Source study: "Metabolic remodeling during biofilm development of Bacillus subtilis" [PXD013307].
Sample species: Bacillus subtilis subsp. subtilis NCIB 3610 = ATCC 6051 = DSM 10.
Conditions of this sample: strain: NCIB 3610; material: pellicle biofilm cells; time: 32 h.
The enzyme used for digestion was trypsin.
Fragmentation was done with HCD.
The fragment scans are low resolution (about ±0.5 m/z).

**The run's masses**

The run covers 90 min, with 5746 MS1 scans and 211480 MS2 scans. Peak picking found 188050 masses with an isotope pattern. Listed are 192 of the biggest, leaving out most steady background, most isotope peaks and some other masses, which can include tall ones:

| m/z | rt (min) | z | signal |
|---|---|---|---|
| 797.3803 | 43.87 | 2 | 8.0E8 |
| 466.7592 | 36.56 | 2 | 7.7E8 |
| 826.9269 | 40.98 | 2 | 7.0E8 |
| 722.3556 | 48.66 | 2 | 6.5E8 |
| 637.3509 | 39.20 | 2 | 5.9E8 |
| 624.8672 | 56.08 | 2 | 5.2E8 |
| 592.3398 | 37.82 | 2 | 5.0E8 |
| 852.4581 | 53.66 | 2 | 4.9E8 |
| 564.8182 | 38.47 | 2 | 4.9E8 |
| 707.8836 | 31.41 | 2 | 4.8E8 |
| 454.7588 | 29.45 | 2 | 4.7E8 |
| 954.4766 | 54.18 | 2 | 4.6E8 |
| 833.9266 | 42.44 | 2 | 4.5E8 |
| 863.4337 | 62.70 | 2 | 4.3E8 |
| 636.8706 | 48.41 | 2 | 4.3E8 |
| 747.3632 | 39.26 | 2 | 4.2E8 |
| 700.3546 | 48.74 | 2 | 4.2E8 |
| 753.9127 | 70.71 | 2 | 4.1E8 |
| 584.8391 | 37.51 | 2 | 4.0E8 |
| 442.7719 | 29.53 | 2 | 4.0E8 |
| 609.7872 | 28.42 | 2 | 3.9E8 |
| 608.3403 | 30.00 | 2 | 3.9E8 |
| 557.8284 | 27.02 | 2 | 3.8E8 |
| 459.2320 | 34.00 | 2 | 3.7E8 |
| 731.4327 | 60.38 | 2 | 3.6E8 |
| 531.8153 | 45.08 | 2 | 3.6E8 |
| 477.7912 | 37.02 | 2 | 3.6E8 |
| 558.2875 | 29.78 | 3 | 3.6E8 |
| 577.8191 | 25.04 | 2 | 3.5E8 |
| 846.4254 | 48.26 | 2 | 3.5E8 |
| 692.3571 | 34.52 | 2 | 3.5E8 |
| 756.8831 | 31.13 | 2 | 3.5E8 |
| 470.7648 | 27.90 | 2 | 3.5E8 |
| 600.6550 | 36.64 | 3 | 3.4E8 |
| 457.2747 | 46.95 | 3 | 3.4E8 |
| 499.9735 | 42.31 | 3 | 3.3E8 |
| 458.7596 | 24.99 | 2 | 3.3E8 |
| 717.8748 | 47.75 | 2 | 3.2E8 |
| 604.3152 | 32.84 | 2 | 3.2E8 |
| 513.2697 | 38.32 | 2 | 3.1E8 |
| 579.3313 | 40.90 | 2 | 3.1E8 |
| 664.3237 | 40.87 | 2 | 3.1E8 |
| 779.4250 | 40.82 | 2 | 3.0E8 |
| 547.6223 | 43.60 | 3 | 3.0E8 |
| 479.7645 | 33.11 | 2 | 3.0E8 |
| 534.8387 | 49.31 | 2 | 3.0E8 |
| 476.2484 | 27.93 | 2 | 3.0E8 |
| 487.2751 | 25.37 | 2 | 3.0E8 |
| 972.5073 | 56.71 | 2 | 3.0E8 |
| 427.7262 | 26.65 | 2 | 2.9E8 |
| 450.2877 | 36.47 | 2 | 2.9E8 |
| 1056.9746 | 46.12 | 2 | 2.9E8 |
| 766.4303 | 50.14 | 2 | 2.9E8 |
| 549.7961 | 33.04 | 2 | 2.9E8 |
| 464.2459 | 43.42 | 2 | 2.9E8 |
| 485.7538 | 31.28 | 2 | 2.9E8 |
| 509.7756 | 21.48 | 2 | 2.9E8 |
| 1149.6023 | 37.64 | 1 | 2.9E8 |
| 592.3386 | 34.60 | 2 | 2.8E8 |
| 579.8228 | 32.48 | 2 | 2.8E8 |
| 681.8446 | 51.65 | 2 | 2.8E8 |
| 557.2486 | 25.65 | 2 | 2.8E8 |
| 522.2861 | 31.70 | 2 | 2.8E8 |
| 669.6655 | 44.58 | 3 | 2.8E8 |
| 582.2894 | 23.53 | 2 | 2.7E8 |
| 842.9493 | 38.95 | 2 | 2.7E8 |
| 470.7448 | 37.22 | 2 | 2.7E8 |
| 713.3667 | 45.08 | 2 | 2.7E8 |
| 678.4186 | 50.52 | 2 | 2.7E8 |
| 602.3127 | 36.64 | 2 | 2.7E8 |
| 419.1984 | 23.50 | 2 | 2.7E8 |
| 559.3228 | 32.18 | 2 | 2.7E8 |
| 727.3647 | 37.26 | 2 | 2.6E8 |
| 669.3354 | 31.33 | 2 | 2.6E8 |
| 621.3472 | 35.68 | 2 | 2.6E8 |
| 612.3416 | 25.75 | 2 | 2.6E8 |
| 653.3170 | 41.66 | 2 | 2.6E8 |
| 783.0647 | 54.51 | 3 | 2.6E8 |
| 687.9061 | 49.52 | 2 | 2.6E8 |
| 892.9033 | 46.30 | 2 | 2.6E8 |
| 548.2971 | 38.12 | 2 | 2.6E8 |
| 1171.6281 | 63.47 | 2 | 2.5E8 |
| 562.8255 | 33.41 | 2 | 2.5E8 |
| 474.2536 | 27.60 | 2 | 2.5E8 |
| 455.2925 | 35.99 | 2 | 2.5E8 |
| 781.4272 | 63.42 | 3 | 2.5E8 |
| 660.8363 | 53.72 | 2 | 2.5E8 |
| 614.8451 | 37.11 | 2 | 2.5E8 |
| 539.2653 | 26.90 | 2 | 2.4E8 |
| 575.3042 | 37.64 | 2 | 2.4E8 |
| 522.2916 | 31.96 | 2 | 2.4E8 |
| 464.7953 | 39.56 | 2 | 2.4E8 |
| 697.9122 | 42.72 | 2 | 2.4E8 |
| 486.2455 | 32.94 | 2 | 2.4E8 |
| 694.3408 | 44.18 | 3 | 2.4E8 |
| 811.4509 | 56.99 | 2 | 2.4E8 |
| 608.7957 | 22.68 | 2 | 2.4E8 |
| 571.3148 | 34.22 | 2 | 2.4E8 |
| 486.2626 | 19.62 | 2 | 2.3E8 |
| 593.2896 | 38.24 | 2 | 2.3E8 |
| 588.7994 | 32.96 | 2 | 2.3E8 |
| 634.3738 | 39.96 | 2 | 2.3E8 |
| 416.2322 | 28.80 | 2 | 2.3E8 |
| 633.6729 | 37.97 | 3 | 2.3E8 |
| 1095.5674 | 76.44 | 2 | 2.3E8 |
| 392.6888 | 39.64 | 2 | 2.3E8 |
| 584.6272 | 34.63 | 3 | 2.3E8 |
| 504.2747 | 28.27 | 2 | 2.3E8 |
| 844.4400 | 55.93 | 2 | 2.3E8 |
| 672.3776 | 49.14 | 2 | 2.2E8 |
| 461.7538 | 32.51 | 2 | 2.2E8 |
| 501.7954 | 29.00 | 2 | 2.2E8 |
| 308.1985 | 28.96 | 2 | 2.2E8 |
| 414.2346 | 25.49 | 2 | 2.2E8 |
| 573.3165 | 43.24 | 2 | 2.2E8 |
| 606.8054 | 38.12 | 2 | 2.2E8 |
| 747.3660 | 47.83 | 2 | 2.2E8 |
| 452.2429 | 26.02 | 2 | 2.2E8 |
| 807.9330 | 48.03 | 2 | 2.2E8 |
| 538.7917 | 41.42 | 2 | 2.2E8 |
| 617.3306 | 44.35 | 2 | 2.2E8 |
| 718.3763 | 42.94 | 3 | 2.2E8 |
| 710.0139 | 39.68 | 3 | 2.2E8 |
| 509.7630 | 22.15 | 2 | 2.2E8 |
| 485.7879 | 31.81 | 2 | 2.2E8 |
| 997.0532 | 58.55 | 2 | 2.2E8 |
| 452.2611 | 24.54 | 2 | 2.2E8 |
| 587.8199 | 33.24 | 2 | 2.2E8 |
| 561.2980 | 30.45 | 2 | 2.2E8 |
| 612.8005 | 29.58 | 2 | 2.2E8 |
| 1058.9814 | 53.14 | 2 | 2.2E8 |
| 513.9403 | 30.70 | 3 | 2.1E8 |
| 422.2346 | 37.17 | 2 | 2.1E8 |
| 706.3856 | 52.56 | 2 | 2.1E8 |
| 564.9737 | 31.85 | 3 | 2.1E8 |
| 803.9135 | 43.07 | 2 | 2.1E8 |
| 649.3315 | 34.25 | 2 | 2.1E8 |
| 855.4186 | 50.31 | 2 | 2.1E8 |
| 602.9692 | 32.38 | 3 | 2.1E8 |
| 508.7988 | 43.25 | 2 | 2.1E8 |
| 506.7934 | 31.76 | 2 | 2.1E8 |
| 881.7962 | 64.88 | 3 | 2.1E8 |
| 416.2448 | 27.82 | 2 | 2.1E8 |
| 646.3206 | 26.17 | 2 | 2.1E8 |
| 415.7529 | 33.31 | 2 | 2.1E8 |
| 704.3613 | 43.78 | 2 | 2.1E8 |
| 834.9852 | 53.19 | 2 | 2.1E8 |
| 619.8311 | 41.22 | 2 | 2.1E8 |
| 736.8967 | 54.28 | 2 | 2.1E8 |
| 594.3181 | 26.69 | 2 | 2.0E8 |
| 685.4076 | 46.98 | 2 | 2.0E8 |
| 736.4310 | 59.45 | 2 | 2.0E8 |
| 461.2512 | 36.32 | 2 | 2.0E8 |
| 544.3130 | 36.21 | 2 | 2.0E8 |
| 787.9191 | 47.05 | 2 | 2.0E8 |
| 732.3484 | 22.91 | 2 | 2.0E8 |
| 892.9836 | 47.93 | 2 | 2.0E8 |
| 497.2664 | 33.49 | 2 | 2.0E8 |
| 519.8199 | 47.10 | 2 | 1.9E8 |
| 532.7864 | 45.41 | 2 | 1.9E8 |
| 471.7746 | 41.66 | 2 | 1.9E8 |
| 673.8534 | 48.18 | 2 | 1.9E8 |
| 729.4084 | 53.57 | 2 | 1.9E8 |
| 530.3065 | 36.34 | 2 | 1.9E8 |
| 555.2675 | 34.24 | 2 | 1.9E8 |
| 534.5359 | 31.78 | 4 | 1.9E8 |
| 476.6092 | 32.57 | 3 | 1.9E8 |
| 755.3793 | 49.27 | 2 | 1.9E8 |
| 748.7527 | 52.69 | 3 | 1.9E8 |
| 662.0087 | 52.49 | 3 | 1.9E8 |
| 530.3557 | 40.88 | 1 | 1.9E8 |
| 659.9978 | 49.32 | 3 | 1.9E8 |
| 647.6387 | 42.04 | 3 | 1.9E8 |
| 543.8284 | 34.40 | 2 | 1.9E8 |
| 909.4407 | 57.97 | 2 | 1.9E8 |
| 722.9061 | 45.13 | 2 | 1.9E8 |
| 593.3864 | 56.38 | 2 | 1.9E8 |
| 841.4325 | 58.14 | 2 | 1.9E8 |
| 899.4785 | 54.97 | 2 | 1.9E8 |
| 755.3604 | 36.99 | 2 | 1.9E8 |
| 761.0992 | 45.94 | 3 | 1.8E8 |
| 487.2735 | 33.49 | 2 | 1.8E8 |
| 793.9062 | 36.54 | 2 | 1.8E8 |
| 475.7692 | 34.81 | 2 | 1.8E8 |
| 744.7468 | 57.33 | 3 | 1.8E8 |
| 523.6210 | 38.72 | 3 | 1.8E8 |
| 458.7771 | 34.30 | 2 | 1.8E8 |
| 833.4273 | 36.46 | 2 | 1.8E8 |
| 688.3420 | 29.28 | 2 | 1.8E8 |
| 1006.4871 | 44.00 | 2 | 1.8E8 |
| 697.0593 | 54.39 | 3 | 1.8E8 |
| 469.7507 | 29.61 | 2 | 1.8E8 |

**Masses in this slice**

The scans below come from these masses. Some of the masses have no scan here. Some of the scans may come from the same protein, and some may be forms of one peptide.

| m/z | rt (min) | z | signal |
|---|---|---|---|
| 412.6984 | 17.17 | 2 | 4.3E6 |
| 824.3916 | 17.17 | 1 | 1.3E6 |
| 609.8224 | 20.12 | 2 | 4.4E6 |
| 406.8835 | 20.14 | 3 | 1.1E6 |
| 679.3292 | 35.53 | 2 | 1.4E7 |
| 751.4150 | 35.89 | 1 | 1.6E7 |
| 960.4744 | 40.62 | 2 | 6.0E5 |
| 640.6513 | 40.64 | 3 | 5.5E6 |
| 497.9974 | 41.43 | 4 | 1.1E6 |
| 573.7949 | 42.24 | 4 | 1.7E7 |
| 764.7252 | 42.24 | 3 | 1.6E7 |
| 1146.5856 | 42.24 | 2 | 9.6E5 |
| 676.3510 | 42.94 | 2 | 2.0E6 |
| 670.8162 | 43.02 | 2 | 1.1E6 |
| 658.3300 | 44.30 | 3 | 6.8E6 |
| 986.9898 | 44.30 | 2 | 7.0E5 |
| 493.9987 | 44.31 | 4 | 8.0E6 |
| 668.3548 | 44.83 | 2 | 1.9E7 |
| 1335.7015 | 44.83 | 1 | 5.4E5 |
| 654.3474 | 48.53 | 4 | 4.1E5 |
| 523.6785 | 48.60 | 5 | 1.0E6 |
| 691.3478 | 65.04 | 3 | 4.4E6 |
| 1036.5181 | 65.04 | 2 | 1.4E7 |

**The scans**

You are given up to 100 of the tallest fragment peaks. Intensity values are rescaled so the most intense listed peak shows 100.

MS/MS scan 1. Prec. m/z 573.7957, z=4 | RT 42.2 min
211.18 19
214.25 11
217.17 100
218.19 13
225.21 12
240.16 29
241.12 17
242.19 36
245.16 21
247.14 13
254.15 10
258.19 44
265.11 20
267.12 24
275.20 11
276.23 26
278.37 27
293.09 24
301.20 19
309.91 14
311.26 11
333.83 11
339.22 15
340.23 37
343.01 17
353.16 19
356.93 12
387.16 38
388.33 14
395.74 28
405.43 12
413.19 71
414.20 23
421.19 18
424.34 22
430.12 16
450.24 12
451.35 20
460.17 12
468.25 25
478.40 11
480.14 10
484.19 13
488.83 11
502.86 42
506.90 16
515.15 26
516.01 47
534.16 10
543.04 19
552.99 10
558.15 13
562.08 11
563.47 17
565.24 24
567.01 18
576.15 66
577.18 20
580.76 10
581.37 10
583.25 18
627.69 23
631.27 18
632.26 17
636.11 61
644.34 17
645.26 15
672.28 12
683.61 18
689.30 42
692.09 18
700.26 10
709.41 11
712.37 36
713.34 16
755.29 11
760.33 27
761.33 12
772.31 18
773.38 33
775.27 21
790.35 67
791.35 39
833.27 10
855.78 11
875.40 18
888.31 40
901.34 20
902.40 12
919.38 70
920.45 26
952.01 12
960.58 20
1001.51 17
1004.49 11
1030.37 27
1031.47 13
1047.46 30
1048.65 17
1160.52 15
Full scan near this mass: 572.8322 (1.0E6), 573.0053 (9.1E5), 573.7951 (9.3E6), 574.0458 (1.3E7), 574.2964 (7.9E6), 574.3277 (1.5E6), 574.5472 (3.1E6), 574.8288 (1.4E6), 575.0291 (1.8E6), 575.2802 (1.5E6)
Peptide candidates:
#1 MIKPIEYEQLQETLYHEK, 0.99
Source protein: Uncharacterized zinc protease YmfH (ymfH, O31766)
Identified fragments: 276.23 [y2], 413.19 [y3], 576.15 [y4], 689.30 [y5], 790.35 [y6], 919.38 [y7], 1047.46 [y8], 1160.52 [y9], 580.76 [y9(2+)], 709.41 [y11(2+)], 960.58 [y15(2+)], 245.16 [b2], 583.25 [b5], 712.37 [b6], 875.40 [b7], 1004.49 [b8], 502.86 [b8(2+)], 567.01 [b9(2+)], 672.28 [y5-NH3], 772.31 [y6-H2O], 217.17 [a2], 414.20 [y3 M+1], 577.18 [y4 M+1], 713.34 [b6 M+1], 791.35 [y6 M+1], 920.45 [y7 M+1], 1048.65 [y8 M+1]

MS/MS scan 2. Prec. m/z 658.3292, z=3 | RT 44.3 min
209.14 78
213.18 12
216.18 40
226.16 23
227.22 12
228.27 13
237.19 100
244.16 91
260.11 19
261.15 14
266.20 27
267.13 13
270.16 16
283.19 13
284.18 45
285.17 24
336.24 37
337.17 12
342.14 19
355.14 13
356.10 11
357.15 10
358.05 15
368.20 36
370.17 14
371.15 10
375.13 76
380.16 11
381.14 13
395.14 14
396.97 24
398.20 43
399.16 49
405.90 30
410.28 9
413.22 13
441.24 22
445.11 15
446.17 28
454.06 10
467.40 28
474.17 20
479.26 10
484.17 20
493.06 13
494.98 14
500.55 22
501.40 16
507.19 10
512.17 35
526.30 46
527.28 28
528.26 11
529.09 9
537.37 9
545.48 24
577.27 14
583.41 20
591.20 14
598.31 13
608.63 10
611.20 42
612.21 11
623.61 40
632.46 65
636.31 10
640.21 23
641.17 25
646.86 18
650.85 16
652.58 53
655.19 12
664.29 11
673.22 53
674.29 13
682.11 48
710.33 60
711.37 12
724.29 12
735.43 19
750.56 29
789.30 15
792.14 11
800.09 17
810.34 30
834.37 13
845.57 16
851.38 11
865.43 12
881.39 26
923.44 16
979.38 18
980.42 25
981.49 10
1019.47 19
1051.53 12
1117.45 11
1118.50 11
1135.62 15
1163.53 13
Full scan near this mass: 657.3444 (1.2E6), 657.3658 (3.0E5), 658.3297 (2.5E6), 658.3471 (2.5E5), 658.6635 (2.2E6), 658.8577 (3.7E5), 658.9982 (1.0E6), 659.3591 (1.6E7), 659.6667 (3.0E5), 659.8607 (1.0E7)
Peptide candidates:
#1 NEMVHVPDGIAHFLEHK, 0.99
Source protein: Uncharacterized zinc protease YmfH (ymfH, O31766)
Identified fragments: 284.18 [y2], 413.22 [y3], 526.30 [y4], 810.34 [y6], 405.90 [y6(2+)], 881.39 [y7], 1051.53 [y9], 632.46 [y11(2+)], 682.11 [y12(2+)], 750.56 [y13(2+)], 800.09 [y14(2+)], 865.43 [y15(2+)], 244.16 [b2], 375.13 [b3], 474.17 [b4], 611.20 [b5], 710.33 [b6], 979.38 [b9], 1163.53 [b11], 650.85 [b12(2+)], 724.29 [b13(2+)], 845.57 [b15(2+)], 266.20 [y2-H2O], 216.18 [a2], 446.17 [a4], 652.58 [parent-H2O(3+)], 612.21 [b5 M+1], 711.37 [b6 M+1]

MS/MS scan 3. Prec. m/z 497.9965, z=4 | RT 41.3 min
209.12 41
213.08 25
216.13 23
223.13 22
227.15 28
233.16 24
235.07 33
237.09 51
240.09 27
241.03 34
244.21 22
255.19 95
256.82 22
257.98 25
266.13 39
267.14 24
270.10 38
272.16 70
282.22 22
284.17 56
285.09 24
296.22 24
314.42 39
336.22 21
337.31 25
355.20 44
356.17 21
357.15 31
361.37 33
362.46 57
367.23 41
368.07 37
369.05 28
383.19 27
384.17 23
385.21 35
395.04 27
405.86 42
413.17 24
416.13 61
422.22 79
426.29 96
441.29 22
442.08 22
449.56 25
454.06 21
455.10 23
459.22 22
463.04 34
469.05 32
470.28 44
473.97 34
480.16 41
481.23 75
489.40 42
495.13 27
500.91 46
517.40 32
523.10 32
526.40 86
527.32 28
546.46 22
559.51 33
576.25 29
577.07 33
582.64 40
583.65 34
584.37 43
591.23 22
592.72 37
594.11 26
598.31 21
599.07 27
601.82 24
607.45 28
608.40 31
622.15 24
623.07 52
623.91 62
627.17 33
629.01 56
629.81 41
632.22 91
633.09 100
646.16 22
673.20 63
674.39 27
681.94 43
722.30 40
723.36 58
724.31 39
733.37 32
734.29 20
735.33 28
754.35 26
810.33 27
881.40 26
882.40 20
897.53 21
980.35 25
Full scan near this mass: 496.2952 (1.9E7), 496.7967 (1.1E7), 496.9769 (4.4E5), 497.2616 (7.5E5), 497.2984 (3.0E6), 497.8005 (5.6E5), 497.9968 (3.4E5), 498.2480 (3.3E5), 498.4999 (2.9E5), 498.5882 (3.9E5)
Relative to scan 2, this peptide measures about 15.99 Da heavier. Shared peaks include scan 2's b2, y2, y3, y6, y7, y11(2+) and y12(2+). Moved by the same mass: scan 2's b5 to 627.17.
Peptide candidates:
#1 NEM[+15.9949]VHVPDGIAHFLEHK, 0.99
Source protein: Uncharacterized zinc protease YmfH (ymfH, O31766)
Identified fragments: 284.17 [y2], 413.17 [y3], 673.20 [y5], 337.31 [y5(2+)], 810.33 [y6], 881.40 [y7], 632.22 [y11(2+)], 681.94 [y12(2+)], 244.21 [b2], 627.17 [b5], 227.15 [b2-NH3], 216.13 [a2], 526.40 [y4 or y9(2+)], 674.39 [y5 M+1]

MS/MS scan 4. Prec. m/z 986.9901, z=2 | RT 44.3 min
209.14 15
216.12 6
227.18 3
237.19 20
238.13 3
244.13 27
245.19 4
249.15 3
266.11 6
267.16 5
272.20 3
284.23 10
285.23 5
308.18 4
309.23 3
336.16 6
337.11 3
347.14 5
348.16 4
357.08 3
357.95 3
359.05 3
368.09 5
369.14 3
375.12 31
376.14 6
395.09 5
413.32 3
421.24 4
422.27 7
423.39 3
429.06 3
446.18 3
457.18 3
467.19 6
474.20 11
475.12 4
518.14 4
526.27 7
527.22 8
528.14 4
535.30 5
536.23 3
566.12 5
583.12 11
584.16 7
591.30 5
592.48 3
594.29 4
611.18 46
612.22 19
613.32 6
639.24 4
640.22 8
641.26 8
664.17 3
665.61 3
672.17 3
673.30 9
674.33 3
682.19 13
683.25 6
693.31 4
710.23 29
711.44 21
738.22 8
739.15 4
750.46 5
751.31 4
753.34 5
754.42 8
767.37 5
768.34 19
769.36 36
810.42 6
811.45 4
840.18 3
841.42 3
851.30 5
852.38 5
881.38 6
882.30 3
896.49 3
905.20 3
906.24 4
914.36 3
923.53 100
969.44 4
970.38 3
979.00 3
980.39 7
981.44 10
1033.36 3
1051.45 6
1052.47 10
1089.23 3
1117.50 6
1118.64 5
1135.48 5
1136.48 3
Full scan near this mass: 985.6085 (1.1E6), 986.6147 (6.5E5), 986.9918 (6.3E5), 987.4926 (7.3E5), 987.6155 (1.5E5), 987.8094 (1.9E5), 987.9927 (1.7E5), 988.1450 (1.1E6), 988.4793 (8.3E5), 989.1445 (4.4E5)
The same neutral mass as scan 2, in a different charge state and at about the same time. Recurring here: scan 2's b4, b5, b6, y2, y3, y4, y6 and y7.
Peptide candidates:
#1 NEMVHVPDGIAHFLEHK, 0.99
Source protein: Uncharacterized zinc protease YmfH (ymfH, O31766)
Identified fragments: 284.23 [y2], 413.32 [y3], 526.27 [y4], 673.30 [y5], 810.42 [y6], 881.38 [y7], 244.13 [b2], 375.12 [b3], 474.20 [b4], 611.18 [b5], 710.23 [b6], 227.18 [b2-NH3], 357.08 [b3-H2O], 457.18 [b4-NH3], 594.29 [b5-NH3], 693.31 [b6-NH3], 216.12 [a2], 347.14 [a3], 446.18 [a4], 583.12 [a5], 682.19 [a6 or y12(2+)], 376.14 [b3 M+1], 475.12 [b4 M+1], 612.22 [b5 M+1], 674.33 [y5 M+1], 811.45 [y6 M+1], 882.30 [y7 M+1]

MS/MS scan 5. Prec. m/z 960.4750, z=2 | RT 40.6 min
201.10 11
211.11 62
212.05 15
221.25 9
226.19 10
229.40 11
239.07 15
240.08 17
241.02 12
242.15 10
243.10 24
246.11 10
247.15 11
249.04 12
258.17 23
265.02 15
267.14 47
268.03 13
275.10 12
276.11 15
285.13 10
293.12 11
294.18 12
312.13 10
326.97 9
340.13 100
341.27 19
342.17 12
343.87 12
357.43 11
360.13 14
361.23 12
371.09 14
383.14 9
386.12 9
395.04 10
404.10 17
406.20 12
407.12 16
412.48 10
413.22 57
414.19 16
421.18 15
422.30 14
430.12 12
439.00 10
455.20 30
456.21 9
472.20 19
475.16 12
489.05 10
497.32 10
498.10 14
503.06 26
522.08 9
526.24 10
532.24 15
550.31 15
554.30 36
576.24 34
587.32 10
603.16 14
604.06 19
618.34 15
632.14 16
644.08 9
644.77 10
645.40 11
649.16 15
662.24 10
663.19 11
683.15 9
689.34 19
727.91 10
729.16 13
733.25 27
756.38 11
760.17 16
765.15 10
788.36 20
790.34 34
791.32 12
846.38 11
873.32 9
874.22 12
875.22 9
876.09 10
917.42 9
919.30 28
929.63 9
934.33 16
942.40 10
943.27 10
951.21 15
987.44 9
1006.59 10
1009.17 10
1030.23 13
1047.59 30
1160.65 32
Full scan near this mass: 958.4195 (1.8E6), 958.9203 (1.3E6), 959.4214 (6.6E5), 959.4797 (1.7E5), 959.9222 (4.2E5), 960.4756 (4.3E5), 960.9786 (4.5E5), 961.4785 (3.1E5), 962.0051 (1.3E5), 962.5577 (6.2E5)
Compared with scan 1, this peptide measures about 372.22 Da lighter. The peaks in common include that scan's y2, y3, y4, y5, y6, y7, y8 and y9. Shifted by that mass: that scan's b5 to 211.11 (b2 here), b6 to 340.13 (b3 here), b7 to 503.06 (b4 here), b8 to 632.14 (b5 here).
Peptide candidates:
#1 PIEYEQLQETLYHEK, 0.99
Source protein: Uncharacterized zinc protease YmfH (ymfH, O31766)
Identified fragments: 276.11 [y2], 413.22 [y3], 576.24 [y4], 689.34 [y5], 790.34 [y6], 919.30 [y7], 1047.59 [y8], 1160.65 [y9], 211.11 [b2], 340.13 [b3], 503.06 [b4], 632.14 [b5], 760.17 [b6], 873.32 [b7], 312.13 [a3], 475.16 [a4], 414.19 [y3 M+1], 791.32 [y6 M+1]

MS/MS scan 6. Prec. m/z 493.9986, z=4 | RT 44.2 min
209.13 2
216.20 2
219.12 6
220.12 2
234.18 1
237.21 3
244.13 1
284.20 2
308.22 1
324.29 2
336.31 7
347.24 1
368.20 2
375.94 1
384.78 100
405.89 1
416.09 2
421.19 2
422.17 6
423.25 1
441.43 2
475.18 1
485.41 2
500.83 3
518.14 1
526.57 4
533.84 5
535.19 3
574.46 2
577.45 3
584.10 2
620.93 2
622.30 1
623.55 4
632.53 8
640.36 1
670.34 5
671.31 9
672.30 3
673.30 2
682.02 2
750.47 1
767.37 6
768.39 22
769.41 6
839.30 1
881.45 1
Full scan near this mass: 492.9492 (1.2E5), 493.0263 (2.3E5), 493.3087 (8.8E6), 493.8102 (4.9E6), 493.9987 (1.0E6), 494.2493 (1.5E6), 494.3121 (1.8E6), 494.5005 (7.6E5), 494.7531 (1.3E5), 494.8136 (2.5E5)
Peptide candidates:
#1 NEMVHVPDGIAHFLEHK, 0.99
Source protein: Uncharacterized zinc protease YmfH (ymfH, O31766)
Identified fragments: 632.53 [y11(2+)], 422.17 [y11(3+)], 682.02 [y12(2+)], 500.83 [y13(3+)], 533.84 [y14(3+)], 577.45 [y15(3+)]

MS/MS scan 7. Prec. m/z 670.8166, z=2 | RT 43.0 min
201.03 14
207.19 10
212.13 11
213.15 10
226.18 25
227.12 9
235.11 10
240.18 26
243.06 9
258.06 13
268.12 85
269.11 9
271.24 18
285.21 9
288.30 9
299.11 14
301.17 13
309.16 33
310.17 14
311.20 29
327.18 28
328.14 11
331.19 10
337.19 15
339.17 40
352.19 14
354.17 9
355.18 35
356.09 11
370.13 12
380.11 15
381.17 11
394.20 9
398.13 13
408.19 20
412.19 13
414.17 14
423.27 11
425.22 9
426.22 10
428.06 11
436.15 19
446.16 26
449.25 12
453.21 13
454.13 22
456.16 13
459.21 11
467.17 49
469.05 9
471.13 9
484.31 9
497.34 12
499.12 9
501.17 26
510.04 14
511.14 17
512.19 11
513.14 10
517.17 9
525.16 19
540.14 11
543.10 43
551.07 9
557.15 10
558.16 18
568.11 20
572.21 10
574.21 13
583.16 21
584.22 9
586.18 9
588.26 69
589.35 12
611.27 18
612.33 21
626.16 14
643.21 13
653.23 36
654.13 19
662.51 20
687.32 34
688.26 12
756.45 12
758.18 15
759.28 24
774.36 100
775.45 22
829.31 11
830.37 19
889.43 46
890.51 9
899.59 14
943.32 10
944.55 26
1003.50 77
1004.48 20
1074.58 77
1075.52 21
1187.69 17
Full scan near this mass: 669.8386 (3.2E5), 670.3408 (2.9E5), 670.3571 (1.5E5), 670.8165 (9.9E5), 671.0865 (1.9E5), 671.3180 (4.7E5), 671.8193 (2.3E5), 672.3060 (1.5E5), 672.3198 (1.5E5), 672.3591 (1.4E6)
Peptide candidates:
#1 [-17.0265]-QGASANAFTSFTR, 0.90
Source protein: Uncharacterized zinc protease YmfH (ymfH, O31766)
Identified fragments: 423.27 [y3], 611.27 [y5], 829.31 [y7], 943.32 [y8], 240.18 [b3], 327.18 [b4], 398.13 [b5], 583.16 [b7], 309.16 [b4-H2O], 212.13 [a3], 299.11 [a4], 370.13 [a5], 584.22 [b7 M+1]

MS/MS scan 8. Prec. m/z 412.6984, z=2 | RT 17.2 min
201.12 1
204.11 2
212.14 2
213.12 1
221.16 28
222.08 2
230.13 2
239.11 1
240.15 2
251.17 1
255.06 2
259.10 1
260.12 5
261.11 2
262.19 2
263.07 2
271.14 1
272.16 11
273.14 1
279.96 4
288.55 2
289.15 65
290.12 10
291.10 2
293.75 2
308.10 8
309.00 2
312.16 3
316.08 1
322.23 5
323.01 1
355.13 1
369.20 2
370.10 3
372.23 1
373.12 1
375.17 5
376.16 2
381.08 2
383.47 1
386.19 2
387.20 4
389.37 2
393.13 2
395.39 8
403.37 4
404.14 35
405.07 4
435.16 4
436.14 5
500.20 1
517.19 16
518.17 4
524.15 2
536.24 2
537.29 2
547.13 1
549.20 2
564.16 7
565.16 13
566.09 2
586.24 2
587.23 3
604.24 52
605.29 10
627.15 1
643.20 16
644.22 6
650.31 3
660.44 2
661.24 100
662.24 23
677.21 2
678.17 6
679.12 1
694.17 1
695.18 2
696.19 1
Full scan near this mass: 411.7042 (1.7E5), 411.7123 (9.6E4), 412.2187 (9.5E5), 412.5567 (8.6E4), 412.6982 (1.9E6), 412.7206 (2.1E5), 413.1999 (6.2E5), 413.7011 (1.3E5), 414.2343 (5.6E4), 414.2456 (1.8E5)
Peptide candidates:
#1 YGSIDNR, 0.99
Source protein: Uncharacterized zinc protease YmfH (ymfH, O31766)
Identified fragments: 289.15 [y2], 517.19 [y4], 604.24 [y5], 661.24 [y6], 221.16 [b2], 308.10 [b3], 536.24 [b5], 650.31 [b6], 272.16 [y2-NH3], 387.20 [y3-NH3], 586.24 [y5-H2O], 587.23 [y5-NH3], 643.20 [y6-H2O], 605.29 [y5 M+1], 662.24 [y6 M+1]

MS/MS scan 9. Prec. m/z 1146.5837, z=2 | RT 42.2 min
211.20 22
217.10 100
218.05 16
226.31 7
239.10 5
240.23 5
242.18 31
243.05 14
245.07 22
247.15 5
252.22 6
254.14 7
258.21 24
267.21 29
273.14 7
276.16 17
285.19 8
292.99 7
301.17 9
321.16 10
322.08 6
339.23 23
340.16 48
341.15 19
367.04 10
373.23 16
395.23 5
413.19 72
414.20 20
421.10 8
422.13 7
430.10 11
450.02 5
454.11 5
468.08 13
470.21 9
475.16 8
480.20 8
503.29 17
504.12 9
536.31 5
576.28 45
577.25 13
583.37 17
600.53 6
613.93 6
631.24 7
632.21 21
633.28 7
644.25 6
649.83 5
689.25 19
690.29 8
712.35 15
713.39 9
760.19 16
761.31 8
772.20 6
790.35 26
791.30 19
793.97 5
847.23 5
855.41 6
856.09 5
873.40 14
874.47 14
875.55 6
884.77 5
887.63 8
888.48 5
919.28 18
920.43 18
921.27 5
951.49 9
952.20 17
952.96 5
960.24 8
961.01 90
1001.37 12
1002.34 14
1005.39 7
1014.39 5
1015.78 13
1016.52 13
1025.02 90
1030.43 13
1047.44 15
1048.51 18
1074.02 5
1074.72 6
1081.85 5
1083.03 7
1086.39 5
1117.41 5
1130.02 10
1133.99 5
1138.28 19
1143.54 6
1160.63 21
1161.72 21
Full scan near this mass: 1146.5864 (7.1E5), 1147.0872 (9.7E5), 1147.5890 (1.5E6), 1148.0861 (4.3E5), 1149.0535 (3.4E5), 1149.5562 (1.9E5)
Same neutral mass as scan 1, at another charge and at about the same time. Recurring here: that scan's y2, y3, y4, y5, y6, y7, y8 and y9.
Peptide candidates:
#1 MIKPIEYEQLQETLYHEK, 0.99
Source protein: Uncharacterized zinc protease YmfH (ymfH, O31766)
Identified fragments: 276.16 [y2], 413.19 [y3], 576.28 [y4], 689.25 [y5], 790.35 [y6], 919.28 [y7], 1047.44 [y8], 1160.63 [y9], 855.41 [y13(2+)], 245.07 [b2], 373.23 [b3], 470.21 [b4], 583.37 [b5], 712.35 [b6], 395.23 [y3-H2O], 1030.43 [y8-NH3], 1143.54 [y9-NH3], 217.10 [a2], 414.20 [y3 M+1], 577.25 [y4 M+1], 690.29 [y5 M+1], 713.39 [b6 M+1]

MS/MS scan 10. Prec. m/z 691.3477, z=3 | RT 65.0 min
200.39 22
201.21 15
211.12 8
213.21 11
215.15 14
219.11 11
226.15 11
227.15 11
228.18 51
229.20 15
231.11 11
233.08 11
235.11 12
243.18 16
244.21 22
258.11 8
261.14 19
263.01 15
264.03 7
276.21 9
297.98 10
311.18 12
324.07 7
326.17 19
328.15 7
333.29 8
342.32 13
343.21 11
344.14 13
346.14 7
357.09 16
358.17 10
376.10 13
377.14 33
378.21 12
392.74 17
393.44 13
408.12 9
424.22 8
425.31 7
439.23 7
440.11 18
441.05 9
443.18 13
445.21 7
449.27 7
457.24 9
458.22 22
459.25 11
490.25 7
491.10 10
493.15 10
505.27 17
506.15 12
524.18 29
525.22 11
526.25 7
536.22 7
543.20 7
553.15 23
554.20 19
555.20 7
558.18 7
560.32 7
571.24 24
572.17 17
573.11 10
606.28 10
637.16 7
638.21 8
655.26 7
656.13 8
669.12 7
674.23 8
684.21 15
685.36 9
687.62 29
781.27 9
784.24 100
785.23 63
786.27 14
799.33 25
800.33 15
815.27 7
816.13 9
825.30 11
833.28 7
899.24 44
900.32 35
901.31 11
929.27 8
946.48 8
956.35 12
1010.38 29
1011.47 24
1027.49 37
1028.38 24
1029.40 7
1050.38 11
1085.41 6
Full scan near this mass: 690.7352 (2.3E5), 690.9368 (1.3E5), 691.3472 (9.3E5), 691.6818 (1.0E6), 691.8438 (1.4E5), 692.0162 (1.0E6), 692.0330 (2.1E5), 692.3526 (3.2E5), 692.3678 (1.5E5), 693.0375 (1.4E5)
Peptide candidates:
#1 NLETLIDFVQDPYFTEK, 0.99
Source protein: Uncharacterized zinc protease YmfH (ymfH, O31766)
Identified fragments: 276.21 [y2], 377.14 [y3], 524.18 [y4], 784.24 [y6], 899.24 [y7], 1027.49 [y8], 637.16 [y10(2+)], 228.18 [b2], 357.09 [b3], 458.22 [b4], 571.24 [b5], 799.33 [b7], 946.48 [b8], 258.11 [y2-H2O], 211.12 [b2-NH3], 440.11 [b4-H2O], 684.21 [b6 or b12-H2O(2+)], 378.21 [y3 M+1], 525.22 [y4 M+1], 785.23 [y6 M+1], 800.33 [b7 M+1], 1028.38 [y8 M+1]

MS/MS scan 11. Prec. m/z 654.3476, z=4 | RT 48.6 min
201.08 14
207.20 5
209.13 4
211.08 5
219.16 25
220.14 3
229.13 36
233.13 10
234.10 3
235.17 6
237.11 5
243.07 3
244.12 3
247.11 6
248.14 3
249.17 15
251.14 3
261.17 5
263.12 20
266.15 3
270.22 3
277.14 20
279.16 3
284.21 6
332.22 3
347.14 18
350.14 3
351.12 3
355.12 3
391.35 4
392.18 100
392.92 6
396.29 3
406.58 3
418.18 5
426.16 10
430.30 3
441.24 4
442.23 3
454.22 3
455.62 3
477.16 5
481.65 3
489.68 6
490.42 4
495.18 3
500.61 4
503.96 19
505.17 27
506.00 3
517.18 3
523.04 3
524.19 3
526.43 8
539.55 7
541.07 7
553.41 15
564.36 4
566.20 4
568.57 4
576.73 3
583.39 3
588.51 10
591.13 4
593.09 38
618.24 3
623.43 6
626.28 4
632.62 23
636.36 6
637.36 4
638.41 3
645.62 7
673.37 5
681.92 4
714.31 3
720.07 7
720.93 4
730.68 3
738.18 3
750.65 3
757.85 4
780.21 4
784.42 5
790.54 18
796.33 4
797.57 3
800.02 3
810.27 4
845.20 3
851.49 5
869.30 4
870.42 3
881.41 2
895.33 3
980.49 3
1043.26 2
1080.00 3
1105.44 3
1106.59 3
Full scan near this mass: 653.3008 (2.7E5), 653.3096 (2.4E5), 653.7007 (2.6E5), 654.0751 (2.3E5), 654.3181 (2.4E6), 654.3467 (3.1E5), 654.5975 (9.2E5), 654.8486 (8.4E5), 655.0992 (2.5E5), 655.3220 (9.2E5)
Compared with scan 2, this peptide measures about 641.40 Da heavier. Shared peaks include scan 2's y2, y7 and y11(2+).
Peptide candidates:
#1 FVPLGKNEMVHVPDGIAHFLEHK, 0.99
Source protein: Uncharacterized zinc protease YmfH (ymfH, O31766)
Identified fragments: 284.21 [y2], 881.41 [y7], 632.62 [y11(2+)], 247.11 [b2], 219.16 [a2], 229.13 [b2-H2O or b4(2+)]

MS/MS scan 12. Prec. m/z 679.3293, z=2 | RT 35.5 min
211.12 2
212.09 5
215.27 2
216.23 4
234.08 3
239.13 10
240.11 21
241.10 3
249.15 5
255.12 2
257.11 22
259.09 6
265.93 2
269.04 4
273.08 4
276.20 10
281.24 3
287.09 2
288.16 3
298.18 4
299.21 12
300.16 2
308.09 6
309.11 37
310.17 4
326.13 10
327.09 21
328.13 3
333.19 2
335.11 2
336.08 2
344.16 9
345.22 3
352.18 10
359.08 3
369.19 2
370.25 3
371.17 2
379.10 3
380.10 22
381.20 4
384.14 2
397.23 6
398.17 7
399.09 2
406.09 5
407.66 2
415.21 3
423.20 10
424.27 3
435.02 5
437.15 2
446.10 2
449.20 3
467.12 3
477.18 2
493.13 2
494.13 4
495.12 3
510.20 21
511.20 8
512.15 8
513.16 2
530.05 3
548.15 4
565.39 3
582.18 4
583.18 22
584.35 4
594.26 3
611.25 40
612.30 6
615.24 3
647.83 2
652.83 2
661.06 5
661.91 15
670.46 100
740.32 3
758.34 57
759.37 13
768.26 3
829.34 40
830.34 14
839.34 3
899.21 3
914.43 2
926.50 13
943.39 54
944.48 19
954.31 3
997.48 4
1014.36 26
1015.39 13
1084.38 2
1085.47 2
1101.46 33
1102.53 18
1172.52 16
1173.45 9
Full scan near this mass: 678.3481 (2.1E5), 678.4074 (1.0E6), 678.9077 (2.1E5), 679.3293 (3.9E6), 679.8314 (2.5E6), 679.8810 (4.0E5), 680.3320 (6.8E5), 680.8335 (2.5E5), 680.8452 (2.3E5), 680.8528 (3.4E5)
Compared with scan 7, this peptide measures about 17.03 Da heavier. The peaks in common include scan 7's y3, y5, y7 and y8. Moved by the same mass: that scan's b3 to 257.11, b4 to 344.16.
Peptide candidates:
#1 QGASANAFTSFTR, 0.99
Source protein: Uncharacterized zinc protease YmfH (ymfH, O31766)
Identified fragments: 276.20 [y2], 423.20 [y3], 510.20 [y4], 611.25 [y5], 758.34 [y6], 380.10 [y6(2+)], 829.34 [y7], 943.39 [y8], 1014.36 [y9], 1101.46 [y10], 1172.52 [y11], 257.11 [b3], 344.16 [b4], 259.09 [y2-NH3], 594.26 [y5-NH3], 740.32 [y6-H2O], 239.13 [b3-H2O], 240.11 [b3-NH3], 326.13 [b4-H2O], 327.09 [b4-NH3], 398.17 [b5-NH3], 512.15 [b6-NH3], 582.18 [b7-H2O], 583.18 [b7-NH3], 670.46 [parent-H2O(2+)], 399.09 [b5-NH3 M+1], 424.27 [y3 M+1], 513.16 [b6-NH3 M+1], 584.35 [b7-NH3 M+1], 612.30 [y5 M+1], 759.37 [y6 M+1], 944.48 [y8 M+1], 1015.39 [y9 M+1], 1102.53 [y10 M+1], 1173.45 [y11 M+1]

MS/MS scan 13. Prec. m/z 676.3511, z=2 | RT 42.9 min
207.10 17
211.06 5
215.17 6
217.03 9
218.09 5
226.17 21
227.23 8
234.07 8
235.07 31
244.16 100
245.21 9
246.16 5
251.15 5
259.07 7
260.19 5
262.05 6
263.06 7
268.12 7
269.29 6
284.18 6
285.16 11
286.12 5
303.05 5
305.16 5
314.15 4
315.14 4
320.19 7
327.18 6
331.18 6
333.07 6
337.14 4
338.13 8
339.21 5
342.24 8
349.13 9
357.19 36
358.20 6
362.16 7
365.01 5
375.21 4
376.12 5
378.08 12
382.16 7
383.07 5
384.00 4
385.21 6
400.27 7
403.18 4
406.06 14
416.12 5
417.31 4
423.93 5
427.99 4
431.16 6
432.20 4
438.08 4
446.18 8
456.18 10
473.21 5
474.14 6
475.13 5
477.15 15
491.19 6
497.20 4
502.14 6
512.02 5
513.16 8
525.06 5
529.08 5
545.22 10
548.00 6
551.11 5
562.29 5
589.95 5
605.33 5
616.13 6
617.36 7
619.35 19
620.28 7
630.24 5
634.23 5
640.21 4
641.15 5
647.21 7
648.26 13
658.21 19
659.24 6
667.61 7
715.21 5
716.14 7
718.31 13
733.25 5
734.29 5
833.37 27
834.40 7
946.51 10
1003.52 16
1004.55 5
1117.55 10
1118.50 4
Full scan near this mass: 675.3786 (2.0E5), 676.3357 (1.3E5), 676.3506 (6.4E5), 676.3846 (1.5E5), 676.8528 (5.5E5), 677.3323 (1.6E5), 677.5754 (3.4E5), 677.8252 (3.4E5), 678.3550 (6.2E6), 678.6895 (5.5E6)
Peptide candidates:
#1 M[+15.9949]SNGLDVYVLPK, 0.99
Source protein: Uncharacterized zinc protease YmfH (ymfH, O31766)
Identified fragments: 244.16 [y2], 357.19 [y3], 456.18 [y4], 619.35 [y5], 718.31 [y6], 833.37 [y7], 946.51 [y8], 1003.52 [y9], 1117.55 [y10], 235.07 [b2], 349.13 [b3], 406.06 [b4], 634.23 [b6], 733.25 [b7], 226.17 [y2-H2O], 217.03 [b2-H2O], 502.14 [b5-NH3], 616.13 [b6-H2O], 715.21 [b7-H2O], 207.10 [a2], 378.08 [a4], 491.19 [a5], 358.20 [y3 M+1], 620.28 [y5 M+1], 834.40 [y7 M+1], 1004.55 [y9 M+1], 1118.50 [y10 M+1]

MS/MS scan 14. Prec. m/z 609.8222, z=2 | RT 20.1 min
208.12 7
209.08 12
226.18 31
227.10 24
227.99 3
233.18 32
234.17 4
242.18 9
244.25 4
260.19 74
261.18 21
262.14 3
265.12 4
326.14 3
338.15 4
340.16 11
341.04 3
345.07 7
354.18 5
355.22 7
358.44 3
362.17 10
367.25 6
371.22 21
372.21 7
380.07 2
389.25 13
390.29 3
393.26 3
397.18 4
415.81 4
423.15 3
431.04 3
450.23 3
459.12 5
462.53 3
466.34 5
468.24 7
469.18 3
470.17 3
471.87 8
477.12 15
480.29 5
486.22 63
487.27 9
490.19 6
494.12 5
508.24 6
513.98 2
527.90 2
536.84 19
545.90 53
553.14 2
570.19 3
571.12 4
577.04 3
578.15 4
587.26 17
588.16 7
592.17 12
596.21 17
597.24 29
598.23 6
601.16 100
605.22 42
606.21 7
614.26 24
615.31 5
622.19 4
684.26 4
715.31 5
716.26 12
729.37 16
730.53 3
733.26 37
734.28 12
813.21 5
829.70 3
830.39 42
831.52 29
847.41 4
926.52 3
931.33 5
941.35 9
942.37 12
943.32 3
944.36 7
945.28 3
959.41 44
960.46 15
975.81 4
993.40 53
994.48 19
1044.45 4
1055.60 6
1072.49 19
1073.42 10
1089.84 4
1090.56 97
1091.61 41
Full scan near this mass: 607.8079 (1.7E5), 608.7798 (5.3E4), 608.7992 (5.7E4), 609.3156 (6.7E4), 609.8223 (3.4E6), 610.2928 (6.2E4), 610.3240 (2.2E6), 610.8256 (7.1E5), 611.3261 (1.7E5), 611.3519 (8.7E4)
Peptide candidates:
#1 KPYTDQPEIK, 0.99
Source protein: Uncharacterized zinc protease YmfH (ymfH, O31766)
Identified fragments: 260.19 [y2], 486.22 [y4], 614.26 [y5], 729.37 [y6], 830.39 [y7], 993.40 [y8], 1090.56 [y9], 545.90 [y9(2+)], 226.18 [b2], 490.19 [b4], 605.22 [b5], 733.26 [b6], 959.41 [b8], 1072.49 [b9], 242.18 [y2-H2O], 468.24 [y4-H2O], 596.21 [y5-H2O], 597.24 [y5-NH3], 208.12 [b2-H2O], 209.08 [b2-NH3], 587.26 [b5-H2O], 715.31 [b6-H2O], 716.26 [b6-NH3], 941.35 [b8-H2O], 942.37 [b8-NH3], 371.22 [y3-H2O or b3-H2O], 389.25 [y3 or b3], 536.84 [b9(2+) or y9-H2O(2+)], 601.16 [parent-H2O(2+)], 487.27 [y4 M+1], 598.23 [y5-NH3 M+1], 606.21 [b5 M+1], 615.31 [y5 M+1], 730.53 [y6 M+1], 734.28 [b6 M+1], 831.52 [y7 M+1], 943.32 [b8-NH3 M+1], 960.46 [b8 M+1], 994.48 [y8 M+1], 1073.42 [b9 M+1], 1091.61 [y9 M+1]

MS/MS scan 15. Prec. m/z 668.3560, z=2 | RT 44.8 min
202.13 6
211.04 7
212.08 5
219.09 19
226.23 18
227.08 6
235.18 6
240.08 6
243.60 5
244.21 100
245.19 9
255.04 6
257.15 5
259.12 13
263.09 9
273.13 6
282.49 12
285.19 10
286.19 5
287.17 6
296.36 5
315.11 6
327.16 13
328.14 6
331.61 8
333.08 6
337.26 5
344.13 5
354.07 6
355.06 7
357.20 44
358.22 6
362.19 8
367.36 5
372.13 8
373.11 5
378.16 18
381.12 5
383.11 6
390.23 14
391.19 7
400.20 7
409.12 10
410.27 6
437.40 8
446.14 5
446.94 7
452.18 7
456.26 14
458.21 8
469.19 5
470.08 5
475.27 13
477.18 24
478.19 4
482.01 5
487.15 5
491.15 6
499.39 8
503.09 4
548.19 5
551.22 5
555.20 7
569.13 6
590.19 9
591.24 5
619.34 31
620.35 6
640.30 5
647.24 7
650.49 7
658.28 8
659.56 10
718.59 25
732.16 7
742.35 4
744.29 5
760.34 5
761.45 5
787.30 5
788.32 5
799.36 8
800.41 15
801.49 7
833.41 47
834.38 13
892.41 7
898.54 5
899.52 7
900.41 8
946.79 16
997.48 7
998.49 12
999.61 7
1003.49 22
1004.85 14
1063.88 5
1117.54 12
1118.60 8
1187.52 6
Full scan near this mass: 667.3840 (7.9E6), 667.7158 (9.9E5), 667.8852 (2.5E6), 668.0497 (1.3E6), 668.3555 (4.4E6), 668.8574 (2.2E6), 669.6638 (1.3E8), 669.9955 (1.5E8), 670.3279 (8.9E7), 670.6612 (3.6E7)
Relative to scan 13, this peptide measures about 15.99 Da lighter. The peaks in common include scan 13's y2, y3, y4, y5, y7, y9 and y10. Moved by the same mass: that scan's b2 to 219.09, b3 to 333.08, b4 to 390.23.
Peptide candidates:
#1 MSNGLDVYVLPK, 0.99
Source protein: Uncharacterized zinc protease YmfH (ymfH, O31766)
Identified fragments: 244.21 [y2], 357.20 [y3], 456.26 [y4], 619.34 [y5], 833.41 [y7], 1003.49 [y9], 1117.54 [y10], 219.09 [b2], 333.08 [b3], 390.23 [b4], 503.09 [b5], 315.11 [b3-H2O], 372.13 [b4-H2O], 362.19 [a4], 475.27 [a5], 590.19 [a6], 659.56 [parent-H2O(2+)], 358.22 [y3 M+1], 620.35 [y5 M+1], 834.38 [y7 M+1], 1118.60 [y10 M+1]

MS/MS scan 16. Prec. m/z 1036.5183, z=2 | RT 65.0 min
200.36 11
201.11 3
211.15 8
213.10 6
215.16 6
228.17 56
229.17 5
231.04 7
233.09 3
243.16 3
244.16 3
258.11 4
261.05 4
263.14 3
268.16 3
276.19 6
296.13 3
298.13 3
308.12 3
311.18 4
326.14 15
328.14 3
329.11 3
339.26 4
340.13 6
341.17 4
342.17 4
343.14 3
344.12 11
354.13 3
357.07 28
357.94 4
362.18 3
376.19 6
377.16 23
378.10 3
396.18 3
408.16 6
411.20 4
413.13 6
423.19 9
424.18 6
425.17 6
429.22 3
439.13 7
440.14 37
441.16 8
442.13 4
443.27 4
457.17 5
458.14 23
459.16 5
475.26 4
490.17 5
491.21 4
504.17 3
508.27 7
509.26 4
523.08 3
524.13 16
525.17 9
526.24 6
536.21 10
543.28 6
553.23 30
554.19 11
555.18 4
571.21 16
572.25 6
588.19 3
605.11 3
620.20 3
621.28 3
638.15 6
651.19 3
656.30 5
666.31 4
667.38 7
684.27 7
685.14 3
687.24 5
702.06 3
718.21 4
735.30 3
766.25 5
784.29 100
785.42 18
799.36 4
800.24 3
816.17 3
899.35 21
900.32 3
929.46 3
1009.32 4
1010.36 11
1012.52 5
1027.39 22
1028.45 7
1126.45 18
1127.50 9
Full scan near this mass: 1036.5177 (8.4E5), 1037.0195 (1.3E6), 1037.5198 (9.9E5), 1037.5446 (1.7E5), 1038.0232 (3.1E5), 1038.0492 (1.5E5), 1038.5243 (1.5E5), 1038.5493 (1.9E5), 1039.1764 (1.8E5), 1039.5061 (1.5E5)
The same neutral mass as scan 10, at another charge and at about the same time. Shared peaks include that scan's b4, b5, b7, y2, y3, y4, y6 and y7.
Peptide candidates:
#1 NLETLIDFVQDPYFTEK, 0.99
Source protein: Uncharacterized zinc protease YmfH (ymfH, O31766)
Identified fragments: 276.19 [y2], 377.16 [y3], 524.13 [y4], 687.24 [y5], 784.29 [y6], 899.35 [y7], 1126.45 [y9], 228.17 [b2], 357.07 [b3], 458.14 [b4], 571.21 [b5], 684.27 [b6], 799.36 [b7], 258.11 [y2-H2O], 766.25 [y6-H2O], 1010.36 [y8-NH3], 211.15 [b2-NH3], 340.13 [b3-NH3], 440.14 [b4-H2O], 553.23 [b5-H2O], 666.31 [b6-H2O], 667.38 [b6-NH3], 929.46 [b8-NH3], 543.28 [a5], 656.30 [a6], 357.94 [b3 M+1], 378.10 [y3 M+1], 459.16 [b4 M+1], 572.25 [b5 M+1], 685.14 [b6 M+1], 785.42 [y6 M+1], 900.32 [y7 M+1], 1127.50 [y9 M+1]

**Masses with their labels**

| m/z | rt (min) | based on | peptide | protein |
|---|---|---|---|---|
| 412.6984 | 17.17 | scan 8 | YGSIDNR | ymfH |
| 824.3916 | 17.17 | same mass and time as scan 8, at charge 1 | YGSIDNR | ymfH |
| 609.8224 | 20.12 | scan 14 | KPYTDQPEIK | ymfH |
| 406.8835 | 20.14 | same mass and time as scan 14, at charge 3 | KPYTDQPEIK | ymfH |
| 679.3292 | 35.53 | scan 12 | QGASANAFTSFTR | ymfH |
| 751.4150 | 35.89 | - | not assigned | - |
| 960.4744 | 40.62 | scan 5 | PIEYEQLQETLYHEK | ymfH |
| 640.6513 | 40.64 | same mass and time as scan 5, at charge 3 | PIEYEQLQETLYHEK | ymfH |
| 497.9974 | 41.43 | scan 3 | NEM[+15.9949]VHVPDGIAHFLEHK | ymfH |
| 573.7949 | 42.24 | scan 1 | MIKPIEYEQLQETLYHEK | ymfH |
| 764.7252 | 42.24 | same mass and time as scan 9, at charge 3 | MIKPIEYEQLQETLYHEK | ymfH |
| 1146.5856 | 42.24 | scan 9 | MIKPIEYEQLQETLYHEK | ymfH |
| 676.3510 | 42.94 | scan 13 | M[+15.9949]SNGLDVYVLPK | ymfH |
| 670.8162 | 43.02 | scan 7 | [-17.0265]-QGASANAFTSFTR | ymfH |
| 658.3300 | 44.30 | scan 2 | NEMVHVPDGIAHFLEHK | ymfH |
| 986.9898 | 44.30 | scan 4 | NEMVHVPDGIAHFLEHK | ymfH |
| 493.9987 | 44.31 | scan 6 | NEMVHVPDGIAHFLEHK | ymfH |
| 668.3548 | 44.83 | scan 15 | MSNGLDVYVLPK | ymfH |
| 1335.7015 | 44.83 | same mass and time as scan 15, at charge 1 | MSNGLDVYVLPK | ymfH |
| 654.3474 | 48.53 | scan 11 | FVPLGKNEMVHVPDGIAHFLEHK | ymfH |
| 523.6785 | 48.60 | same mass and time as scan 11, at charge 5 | FVPLGKNEMVHVPDGIAHFLEHK | ymfH |
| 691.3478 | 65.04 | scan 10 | NLETLIDFVQDPYFTEK | ymfH |
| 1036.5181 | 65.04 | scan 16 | NLETLIDFVQDPYFTEK | ymfH |

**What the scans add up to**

- Scans 1, 2, 3, 4, 5, 6, 7, 8, 9, 10, 11, 12, 13, 14, 15 and 16: 9 peptides of Uncharacterized zinc protease YmfH (ymfH, O31766). These scans cover residues 1-30, 44-73, 89-101, 115-131 and 225-234 of its 428 residues.